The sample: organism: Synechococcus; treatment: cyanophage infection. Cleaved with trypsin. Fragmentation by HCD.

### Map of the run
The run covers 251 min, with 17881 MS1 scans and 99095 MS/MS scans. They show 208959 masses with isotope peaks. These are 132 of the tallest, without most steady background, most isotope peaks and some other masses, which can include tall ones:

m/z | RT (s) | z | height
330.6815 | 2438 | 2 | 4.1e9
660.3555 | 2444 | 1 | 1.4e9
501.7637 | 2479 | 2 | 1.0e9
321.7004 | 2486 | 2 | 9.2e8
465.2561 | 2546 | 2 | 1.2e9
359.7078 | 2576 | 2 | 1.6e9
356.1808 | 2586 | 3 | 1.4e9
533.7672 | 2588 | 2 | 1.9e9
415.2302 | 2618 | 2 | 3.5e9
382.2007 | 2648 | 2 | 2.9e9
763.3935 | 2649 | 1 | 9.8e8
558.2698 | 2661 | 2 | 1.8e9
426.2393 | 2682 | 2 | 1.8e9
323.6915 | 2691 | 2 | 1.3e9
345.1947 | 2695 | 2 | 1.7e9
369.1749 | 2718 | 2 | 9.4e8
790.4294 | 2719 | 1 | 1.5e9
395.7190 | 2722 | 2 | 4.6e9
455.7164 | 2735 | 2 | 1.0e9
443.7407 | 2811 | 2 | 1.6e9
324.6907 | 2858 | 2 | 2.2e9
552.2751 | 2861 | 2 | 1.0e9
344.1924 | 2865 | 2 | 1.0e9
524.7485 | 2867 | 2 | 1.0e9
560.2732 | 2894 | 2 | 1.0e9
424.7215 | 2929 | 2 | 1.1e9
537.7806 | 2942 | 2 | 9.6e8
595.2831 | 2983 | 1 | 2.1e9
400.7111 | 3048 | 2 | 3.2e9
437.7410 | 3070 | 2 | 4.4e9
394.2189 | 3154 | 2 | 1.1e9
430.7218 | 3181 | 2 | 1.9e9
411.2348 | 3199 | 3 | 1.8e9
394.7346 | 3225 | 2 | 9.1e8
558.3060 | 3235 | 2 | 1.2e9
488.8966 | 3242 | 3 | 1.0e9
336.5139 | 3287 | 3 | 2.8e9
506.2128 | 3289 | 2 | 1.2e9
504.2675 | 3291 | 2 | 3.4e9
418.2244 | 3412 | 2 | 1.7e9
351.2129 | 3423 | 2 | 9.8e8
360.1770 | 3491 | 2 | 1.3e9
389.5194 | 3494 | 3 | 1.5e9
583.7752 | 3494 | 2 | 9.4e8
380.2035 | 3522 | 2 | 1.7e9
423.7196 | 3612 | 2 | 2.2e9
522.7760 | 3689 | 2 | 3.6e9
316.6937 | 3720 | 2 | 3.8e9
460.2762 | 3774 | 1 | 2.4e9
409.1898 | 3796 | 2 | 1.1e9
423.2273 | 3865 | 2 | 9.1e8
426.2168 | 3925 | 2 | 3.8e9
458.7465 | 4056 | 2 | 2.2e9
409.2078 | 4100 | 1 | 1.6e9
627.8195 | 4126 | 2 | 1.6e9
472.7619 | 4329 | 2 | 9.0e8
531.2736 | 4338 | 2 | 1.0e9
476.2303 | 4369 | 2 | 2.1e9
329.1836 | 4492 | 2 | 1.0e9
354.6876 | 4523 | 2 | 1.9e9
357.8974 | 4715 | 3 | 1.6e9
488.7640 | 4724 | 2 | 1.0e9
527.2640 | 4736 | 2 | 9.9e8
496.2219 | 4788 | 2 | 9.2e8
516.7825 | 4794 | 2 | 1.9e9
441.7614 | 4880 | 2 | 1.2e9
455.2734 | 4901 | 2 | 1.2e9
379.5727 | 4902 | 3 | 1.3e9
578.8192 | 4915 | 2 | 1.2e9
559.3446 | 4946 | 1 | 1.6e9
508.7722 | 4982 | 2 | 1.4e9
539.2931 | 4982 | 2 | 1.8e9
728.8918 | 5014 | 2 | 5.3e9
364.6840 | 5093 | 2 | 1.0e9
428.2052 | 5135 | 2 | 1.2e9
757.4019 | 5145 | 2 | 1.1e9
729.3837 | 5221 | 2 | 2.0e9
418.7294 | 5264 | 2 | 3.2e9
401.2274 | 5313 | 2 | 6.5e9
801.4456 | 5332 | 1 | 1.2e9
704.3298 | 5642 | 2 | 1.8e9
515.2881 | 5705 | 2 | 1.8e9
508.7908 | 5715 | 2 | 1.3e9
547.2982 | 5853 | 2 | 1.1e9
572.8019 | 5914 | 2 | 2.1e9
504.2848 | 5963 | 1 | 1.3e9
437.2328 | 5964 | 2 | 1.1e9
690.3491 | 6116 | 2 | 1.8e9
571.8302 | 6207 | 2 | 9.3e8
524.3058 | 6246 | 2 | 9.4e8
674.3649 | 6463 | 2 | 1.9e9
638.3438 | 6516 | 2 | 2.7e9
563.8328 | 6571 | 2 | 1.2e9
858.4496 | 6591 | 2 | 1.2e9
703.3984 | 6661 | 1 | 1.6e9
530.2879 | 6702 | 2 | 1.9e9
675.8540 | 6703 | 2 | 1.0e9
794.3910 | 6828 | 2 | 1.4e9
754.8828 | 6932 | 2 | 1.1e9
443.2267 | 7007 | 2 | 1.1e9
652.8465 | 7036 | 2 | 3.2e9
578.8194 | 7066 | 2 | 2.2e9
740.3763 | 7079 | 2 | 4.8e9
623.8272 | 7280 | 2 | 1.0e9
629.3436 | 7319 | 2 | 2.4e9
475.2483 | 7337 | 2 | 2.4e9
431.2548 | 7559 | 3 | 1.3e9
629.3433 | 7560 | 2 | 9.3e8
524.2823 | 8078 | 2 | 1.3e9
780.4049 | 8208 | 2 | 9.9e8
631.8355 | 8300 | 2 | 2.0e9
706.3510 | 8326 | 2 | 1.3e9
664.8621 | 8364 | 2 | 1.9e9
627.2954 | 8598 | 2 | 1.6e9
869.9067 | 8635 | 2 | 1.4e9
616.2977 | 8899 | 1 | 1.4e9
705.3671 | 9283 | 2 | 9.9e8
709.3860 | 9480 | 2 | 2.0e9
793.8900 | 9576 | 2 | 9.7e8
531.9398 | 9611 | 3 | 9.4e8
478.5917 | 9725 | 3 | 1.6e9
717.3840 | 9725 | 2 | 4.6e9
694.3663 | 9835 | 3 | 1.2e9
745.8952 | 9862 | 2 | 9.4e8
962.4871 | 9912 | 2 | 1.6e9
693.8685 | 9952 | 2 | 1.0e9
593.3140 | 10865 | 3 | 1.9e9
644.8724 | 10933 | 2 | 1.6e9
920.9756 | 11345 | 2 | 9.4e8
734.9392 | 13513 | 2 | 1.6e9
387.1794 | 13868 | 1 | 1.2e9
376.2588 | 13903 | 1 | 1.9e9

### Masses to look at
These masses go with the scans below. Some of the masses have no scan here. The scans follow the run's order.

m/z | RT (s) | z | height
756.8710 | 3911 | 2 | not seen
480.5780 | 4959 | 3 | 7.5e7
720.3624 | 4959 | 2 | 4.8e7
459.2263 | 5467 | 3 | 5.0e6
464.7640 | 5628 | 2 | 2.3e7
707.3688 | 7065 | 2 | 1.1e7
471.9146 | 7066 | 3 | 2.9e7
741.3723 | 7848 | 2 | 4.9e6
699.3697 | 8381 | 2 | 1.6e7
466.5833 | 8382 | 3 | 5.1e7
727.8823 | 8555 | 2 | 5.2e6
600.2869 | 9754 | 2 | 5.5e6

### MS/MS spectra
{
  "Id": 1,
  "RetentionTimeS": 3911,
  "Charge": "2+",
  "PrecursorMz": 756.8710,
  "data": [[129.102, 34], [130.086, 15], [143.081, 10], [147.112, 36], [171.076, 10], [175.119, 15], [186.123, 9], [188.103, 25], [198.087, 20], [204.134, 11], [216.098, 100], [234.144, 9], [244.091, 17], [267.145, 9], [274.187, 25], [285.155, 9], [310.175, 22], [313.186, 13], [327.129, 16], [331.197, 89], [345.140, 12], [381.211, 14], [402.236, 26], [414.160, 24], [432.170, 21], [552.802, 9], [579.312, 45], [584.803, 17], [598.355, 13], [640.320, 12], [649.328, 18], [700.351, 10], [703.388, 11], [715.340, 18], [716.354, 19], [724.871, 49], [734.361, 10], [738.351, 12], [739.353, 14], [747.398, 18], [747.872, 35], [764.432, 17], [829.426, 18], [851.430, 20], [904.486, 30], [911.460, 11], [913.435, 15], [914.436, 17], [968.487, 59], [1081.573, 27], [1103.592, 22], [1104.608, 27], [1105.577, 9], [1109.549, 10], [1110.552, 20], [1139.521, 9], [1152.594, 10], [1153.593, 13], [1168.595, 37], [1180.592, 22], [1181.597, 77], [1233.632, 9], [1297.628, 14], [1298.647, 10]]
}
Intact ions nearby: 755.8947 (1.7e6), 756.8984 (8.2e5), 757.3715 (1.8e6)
Top candidate: NTESLGM(+15.99)K(+57.02)PTAYK
Match confidence: leaning, 75%
Assigned peaks:
129.102,y1-H2O
130.086,y1-NH3
147.112,y1
188.103,a2
198.087,b2-H2O
216.098,b2
310.175,y2
327.129,b3-H2O
345.140,b3
381.211,y3
414.160,b4-H2O
432.170,b4
552.802,y10-CH4SO^2
579.312,y5
584.803,y10^2
640.320,y11-H2O^2
649.328,y11^2
724.871,precursor-CH4SO^2
747.398,y6-NH3
747.872,precursor-H2O^2
764.432,y6
904.486,y8-CH4SO
911.460,y7
968.487,y8
1081.573,y9
1104.608,y10-CH4SO
1168.595,y10
1297.628,y11

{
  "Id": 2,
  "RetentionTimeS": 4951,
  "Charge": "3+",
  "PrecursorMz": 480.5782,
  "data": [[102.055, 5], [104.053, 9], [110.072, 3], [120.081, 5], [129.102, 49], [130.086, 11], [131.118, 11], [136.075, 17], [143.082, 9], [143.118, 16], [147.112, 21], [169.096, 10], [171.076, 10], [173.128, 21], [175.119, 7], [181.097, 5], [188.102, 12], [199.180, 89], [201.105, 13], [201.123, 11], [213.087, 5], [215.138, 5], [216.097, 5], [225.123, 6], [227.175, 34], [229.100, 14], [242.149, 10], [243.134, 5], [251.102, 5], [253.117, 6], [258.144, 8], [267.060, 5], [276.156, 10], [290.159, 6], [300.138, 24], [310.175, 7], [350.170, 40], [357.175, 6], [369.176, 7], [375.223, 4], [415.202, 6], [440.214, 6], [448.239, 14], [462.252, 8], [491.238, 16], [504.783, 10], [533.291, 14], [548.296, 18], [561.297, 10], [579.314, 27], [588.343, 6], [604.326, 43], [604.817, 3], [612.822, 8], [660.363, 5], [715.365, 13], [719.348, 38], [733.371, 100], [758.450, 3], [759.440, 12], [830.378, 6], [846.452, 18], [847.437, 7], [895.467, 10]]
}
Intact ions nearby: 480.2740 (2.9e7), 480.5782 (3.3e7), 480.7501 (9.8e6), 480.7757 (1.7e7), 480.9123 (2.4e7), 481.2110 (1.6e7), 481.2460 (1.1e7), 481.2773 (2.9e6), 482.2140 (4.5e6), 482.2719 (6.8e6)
Top candidate: NTESLGMKPTAYK
Match confidence: confident, 99%
Assigned peaks:
102.055,imm. E
104.053,imm. M
129.102,y1-H2O
130.086,y1-NH3
136.075,imm. Y
147.112,y1
188.102,a2
216.097,b2
290.159,y5^2
310.175,y2
448.239,y8^2
504.783,y9^2
548.296,y10^2
561.297,y5-H2O
579.314,y5
612.822,y11^2
895.467,y8
Looks chimeric with: LLEAASVEK, 2+, precursor 480.27. Ions: b2 227.175, y2 276.156, y3 375.223, y4 462.252, y5 533.291, y6 604.326, y7 733.371, y8 846.452

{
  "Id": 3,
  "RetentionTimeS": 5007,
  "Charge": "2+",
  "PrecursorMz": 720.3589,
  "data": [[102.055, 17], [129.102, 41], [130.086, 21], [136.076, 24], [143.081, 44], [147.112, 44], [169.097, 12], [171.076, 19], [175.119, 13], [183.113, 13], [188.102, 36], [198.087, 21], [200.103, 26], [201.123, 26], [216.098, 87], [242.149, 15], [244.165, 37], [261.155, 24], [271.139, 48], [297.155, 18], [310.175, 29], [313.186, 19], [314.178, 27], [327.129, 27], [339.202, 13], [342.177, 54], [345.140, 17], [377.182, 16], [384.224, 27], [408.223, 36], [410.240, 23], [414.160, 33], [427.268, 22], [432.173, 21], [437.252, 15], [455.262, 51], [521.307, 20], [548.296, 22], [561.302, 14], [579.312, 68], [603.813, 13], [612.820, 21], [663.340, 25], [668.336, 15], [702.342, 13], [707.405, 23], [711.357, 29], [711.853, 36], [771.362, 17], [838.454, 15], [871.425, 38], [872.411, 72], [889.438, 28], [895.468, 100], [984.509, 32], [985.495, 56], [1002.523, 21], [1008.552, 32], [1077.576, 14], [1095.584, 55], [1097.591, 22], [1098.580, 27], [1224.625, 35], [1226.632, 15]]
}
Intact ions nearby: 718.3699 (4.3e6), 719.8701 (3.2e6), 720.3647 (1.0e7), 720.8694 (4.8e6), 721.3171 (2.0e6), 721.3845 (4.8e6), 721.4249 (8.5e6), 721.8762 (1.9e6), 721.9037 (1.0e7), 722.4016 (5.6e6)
Same neutral mass as scan 2, in a different charge state. The peaks in common include that scan's b2, y1, y2, y5, y8, y10^2 and y11^2.
Top candidate: NTESLGMKPTAYK
Match confidence: fairly confident, 90%
Assigned peaks:
102.055,imm. E
129.102,y1-H2O
130.086,y1-NH3
136.076,imm. Y
147.112,y1
183.113,int SL-H2O
188.102,a2
198.087,b2-H2O
201.123,int SL
216.098,b2
310.175,y2
327.129,b3-H2O
345.140,b3
414.160,b4-H2O
432.173,b4
548.296,y10^2
561.302,y5-H2O
579.312,y5
603.813,y11-H2O^2
612.820,y11^2
663.340,y12^2
707.405,y6
711.357,precursor-H2O^2
711.853,precursor-NH3^2
838.454,y7
895.468,y8
1008.552,y9
1077.576,y10-H2O
1095.584,y10
1224.625,y11

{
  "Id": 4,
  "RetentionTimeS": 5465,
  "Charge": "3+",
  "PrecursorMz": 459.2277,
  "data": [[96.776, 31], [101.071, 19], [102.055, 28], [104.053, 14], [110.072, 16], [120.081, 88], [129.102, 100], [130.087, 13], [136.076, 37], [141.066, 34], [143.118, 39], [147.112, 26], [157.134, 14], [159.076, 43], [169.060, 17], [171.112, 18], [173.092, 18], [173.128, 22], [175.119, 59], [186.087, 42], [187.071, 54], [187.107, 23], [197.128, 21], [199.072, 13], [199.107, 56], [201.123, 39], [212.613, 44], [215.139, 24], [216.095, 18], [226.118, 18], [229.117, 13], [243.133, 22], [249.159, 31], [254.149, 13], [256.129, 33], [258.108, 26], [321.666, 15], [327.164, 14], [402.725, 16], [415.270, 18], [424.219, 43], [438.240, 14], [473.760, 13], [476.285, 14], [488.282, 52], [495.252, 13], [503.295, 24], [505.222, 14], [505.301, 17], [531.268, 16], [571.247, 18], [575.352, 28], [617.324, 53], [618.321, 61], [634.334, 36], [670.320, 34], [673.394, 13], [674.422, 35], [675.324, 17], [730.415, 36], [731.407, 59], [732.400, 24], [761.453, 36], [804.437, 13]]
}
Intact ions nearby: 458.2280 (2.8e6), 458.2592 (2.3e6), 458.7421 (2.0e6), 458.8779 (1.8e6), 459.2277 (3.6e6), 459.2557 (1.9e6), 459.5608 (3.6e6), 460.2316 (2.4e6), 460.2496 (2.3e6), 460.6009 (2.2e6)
Top candidate: NEADAAAVEAMRK
Match confidence: fairly confident, 85%
Assigned peaks:
102.055,imm. E
104.053,imm. M
129.102,y1-H2O
130.087,y1-NH3
147.112,y1
216.095,a2
402.725,y7^2
438.240,y8^2
473.760,y9^2
531.268,y10^2
634.334,y5
804.437,y7

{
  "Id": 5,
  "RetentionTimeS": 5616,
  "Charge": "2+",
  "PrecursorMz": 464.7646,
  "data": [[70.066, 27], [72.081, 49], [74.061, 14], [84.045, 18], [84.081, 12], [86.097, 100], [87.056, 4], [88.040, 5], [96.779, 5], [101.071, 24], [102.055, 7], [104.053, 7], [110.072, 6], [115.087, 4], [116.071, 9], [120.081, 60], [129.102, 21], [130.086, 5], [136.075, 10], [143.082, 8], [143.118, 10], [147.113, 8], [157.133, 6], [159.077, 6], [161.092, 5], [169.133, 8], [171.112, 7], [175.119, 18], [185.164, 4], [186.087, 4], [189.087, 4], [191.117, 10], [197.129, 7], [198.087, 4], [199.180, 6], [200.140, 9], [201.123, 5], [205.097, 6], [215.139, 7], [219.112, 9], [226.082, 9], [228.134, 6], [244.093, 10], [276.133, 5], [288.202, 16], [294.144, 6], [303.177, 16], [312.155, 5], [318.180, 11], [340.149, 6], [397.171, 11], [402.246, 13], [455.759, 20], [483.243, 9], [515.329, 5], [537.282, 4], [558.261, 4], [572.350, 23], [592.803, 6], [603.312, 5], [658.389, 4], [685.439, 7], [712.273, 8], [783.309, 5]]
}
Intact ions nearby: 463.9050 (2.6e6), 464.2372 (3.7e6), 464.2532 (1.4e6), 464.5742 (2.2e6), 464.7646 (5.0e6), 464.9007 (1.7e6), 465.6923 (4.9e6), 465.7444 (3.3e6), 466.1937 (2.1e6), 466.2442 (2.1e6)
Top candidate: QDIGLVGAR
Match confidence: confident, 99%
Assigned peaks:
72.081,imm. V
84.045,imm. Q-NH3
86.097,imm. L/I
88.040,imm. D
101.071,a1
143.118,int IG-CO
171.112,int IG
175.119,y1
226.082,b2-H2O
228.134,int VGA
244.093,b2
303.177,y3
340.149,b3-NH3
397.171,b4-NH3
402.246,y4
455.759,precursor-H2O^2
515.329,y5
572.350,y6
685.439,y7

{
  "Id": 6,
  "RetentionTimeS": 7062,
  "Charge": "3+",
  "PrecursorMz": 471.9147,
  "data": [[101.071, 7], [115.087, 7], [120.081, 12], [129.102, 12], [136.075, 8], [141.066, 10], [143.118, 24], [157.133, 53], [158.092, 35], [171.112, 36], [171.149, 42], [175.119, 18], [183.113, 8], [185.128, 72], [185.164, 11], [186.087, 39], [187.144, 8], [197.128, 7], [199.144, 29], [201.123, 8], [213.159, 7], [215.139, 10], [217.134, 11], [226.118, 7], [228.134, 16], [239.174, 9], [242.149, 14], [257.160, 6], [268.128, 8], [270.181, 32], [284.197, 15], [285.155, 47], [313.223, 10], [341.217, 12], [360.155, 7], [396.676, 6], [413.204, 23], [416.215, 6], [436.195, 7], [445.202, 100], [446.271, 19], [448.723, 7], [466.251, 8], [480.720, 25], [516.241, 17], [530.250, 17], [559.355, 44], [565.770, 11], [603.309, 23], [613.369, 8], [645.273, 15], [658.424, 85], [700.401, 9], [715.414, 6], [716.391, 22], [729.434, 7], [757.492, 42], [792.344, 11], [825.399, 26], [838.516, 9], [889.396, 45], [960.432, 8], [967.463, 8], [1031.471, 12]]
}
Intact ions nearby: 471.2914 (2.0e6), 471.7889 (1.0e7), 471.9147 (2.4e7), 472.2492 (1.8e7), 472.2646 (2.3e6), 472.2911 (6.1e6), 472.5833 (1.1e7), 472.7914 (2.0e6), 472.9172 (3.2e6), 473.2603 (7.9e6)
Top candidate: LAVVAAPFDHM(+15.99)AR
Match confidence: confident, 99%
Assigned peaks:
120.081,imm. F
157.133,a2
158.092,y1-NH3
175.119,y1
185.128,b2
242.149,int VAA
270.181,int AVV
284.197,b3
341.217,int AVVA
360.155,int PFD
396.676,y6^2
413.204,y7-CH4SO^2
436.195,y7-H2O^2
445.202,y7^2
448.723,y8-CH4SO^2
466.251,y4-CH4SO
480.720,y8^2
516.241,y9^2
530.250,y4
565.770,y10^2
645.273,y5
792.344,y6
825.399,y7-CH4SO
889.396,y7
960.432,y8
1031.471,y9

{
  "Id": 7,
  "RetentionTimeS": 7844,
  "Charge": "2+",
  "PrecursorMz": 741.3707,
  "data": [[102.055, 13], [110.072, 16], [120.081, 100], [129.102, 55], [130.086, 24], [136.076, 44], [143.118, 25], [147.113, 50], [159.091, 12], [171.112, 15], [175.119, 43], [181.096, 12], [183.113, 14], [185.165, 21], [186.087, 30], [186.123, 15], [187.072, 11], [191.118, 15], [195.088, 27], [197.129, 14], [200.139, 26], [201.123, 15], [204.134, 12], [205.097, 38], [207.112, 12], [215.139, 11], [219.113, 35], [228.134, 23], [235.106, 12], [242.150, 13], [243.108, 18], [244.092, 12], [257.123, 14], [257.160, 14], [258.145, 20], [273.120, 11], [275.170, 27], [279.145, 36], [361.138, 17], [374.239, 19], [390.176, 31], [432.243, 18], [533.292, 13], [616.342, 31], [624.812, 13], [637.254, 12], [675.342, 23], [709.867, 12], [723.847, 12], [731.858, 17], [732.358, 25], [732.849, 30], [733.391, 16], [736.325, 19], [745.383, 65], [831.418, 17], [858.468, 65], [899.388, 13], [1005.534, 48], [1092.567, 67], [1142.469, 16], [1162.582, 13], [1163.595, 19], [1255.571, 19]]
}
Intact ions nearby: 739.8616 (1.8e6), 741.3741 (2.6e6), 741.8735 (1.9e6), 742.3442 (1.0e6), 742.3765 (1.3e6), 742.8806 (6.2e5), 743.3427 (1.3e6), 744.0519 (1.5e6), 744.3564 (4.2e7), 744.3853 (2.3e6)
Top candidate: FGGQSFIENQVQK
Match confidence: confident, 99%
Assigned peaks:
102.055,imm. E
120.081,imm. F
129.102,y1-H2O
130.086,y1-NH3
147.113,y1
186.087,int GQ
200.139,int QV-CO
205.097,b2
207.112,int SF-CO
228.134,int QV
235.106,int SF
243.108,int NQ
244.092,int EN
257.160,y2-H2O
258.145,y2-NH3
273.120,int GQS
275.170,y2
374.239,y3
390.176,b4
616.342,y5
745.383,y6
858.468,y7
1005.534,y8
1092.567,y9

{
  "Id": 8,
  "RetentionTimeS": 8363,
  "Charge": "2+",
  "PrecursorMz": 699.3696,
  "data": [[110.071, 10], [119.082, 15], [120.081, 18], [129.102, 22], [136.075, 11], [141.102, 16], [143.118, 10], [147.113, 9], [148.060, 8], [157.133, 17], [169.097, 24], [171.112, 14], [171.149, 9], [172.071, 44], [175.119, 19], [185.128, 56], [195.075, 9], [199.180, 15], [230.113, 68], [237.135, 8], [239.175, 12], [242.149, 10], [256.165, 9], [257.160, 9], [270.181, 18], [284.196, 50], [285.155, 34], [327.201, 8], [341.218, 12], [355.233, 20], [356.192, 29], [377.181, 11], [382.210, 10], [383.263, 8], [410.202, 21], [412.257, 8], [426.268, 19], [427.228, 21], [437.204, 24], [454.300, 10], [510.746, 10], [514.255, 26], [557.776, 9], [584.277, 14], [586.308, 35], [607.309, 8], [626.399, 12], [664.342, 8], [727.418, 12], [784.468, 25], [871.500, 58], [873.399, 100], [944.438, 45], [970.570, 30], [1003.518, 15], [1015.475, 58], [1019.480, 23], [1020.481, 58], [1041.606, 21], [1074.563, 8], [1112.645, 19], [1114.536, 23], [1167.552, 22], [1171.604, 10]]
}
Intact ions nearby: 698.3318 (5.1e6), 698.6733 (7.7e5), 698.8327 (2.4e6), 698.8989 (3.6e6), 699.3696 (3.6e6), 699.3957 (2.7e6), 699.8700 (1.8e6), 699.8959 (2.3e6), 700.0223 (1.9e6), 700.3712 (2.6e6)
Against scan 6, the neutral mass is about 16.00 Da lighter. Recurring here: scan 6's b2, b3 and y1. Shifted by that mass, divided by the ion's charge: scan 6's y4 to 514.255, y7 to 873.399, y7^2 to 437.204, y8 to 944.438, y9 to 1015.475.
Top candidate: LAVVAAPFDHMAR
Match confidence: confident, 99%
Assigned peaks:
110.071,imm. H
120.081,imm. F
157.133,a2
175.119,y1
185.128,b2
242.149,int VAA
270.181,int AVV
284.196,b3
341.218,int AVVA
383.263,b4
437.204,y7^2
454.300,b5
514.255,y4
557.776,y10^2
607.309,y11^2
873.399,y7
944.438,y8
1015.475,y9
1114.536,y10

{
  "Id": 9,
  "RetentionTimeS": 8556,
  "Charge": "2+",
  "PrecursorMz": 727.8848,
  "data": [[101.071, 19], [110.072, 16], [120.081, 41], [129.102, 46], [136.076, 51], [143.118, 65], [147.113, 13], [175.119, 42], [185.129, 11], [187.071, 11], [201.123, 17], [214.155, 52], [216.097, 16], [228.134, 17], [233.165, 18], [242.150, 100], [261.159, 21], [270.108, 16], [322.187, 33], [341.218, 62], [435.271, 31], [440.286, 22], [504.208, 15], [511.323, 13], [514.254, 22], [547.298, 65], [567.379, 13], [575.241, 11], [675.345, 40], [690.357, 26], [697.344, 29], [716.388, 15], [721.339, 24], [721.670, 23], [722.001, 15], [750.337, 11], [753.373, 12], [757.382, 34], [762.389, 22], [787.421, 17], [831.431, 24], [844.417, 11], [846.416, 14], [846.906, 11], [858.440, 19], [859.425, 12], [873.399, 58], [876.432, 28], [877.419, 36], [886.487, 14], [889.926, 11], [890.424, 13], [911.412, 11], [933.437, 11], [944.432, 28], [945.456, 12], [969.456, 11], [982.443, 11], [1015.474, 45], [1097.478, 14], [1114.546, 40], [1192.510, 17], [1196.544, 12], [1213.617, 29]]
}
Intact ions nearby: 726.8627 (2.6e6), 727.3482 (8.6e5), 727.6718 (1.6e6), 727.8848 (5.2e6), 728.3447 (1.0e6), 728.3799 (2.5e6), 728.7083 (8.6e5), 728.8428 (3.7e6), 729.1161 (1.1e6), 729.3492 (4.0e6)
Relative to scan 8, this peptide measures about 57.03 Da heavier. Recurring here: that scan's y1, y4, y7, y8, y9 and y10. Shifted by that mass: that scan's b3 to 341.218, b4 to 440.286, b5 to 511.323.
Top candidate: (+57.02)-LAVVAAPFDHMAR
Match confidence: tentative, 60%
Assigned peaks:
110.072,imm. H
120.081,imm. F
143.118,a1
175.119,y1
214.155,a2
242.150,b2
341.218,b3
440.286,b4
511.323,b5
514.254,y4
873.399,y7
944.432,y8
1015.474,y9
1114.546,y10
1213.617,y11

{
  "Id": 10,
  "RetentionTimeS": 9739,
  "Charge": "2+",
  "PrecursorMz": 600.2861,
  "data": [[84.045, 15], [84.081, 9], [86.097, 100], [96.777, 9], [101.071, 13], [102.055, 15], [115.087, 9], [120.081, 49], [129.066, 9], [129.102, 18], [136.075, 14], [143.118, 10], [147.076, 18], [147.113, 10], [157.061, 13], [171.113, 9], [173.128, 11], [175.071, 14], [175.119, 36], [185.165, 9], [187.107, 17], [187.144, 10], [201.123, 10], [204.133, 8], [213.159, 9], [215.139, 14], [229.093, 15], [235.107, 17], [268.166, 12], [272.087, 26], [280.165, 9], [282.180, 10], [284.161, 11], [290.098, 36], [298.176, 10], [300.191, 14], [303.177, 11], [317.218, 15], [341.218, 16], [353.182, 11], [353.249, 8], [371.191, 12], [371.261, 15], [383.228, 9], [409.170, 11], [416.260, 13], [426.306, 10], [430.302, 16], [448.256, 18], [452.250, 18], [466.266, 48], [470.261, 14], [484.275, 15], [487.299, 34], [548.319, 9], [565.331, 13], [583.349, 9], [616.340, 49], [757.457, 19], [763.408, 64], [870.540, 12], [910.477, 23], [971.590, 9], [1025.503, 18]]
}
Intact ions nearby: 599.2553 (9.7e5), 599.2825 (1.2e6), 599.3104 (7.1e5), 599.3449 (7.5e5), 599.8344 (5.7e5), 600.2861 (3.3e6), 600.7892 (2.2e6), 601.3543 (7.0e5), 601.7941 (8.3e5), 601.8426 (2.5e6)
Top candidate: SSDFFEALQR
Match confidence: confident, 99%
Assigned peaks:
84.045,imm. E-H2O
86.097,imm. L/I
101.071,imm. Q
102.055,imm. E
120.081,imm. F
147.076,a2
157.061,b2-H2O
175.071,b2
175.119,y1
272.087,b3-H2O
290.098,b3
303.177,y2
416.260,y3
487.299,y4
616.340,y5
763.408,y6
910.477,y7
1025.503,y8

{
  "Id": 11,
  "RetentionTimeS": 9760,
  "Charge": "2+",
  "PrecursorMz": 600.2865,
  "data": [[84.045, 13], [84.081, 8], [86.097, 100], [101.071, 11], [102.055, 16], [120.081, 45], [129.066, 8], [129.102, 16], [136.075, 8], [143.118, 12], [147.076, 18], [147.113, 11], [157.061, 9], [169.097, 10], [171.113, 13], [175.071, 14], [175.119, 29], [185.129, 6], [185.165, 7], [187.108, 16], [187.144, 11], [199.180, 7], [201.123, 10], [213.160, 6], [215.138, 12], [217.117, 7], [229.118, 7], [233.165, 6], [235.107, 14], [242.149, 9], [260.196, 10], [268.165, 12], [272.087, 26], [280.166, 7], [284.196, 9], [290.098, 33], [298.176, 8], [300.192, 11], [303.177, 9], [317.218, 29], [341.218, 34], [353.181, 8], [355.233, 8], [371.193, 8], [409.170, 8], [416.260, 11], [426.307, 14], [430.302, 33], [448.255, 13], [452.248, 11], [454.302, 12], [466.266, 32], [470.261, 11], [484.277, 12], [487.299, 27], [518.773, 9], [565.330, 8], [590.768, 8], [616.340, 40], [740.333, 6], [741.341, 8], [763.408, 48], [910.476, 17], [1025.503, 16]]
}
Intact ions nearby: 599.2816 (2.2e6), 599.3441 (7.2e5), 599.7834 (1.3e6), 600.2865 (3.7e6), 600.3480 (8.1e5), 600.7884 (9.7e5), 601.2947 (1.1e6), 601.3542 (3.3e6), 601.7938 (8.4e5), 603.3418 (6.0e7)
Same precursor as scan 10 and at about the same time. Shared peaks include scan 10's y1, y2, y3, y4, y5, y6, y7 and y8.
Top candidate: SSDFFEALQR
Match confidence: confident, 99%
Assigned peaks:
84.045,imm. E-H2O
86.097,imm. L/I
101.071,imm. Q
102.055,imm. E
120.081,imm. F
147.076,a2
157.061,b2-H2O
175.071,b2
175.119,y1
185.129,int AL
242.149,int LQ
272.087,b3-H2O
290.098,b3
303.177,y2
416.260,y3
487.299,y4
616.340,y5
763.408,y6
910.476,y7
1025.503,y8

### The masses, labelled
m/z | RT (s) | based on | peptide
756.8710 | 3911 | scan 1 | NTESLGM(+15.99)K(+57.02)PTAYK (uncertain)
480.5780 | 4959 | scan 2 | NTESLGMKPTAYK
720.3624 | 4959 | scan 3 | NTESLGMKPTAYK
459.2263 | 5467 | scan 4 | NEADAAAVEAMRK
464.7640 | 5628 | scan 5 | QDIGLVGAR
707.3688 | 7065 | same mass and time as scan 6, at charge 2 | LAVVAAPFDHM(+15.99)AR
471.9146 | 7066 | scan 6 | LAVVAAPFDHM(+15.99)AR
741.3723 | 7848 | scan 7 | FGGQSFIENQVQK
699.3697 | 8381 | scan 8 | LAVVAAPFDHMAR
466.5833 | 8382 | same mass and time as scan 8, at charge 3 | LAVVAAPFDHMAR
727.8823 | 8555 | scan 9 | (+57.02)-LAVVAAPFDHMAR (uncertain)
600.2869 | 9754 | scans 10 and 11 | SSDFFEALQR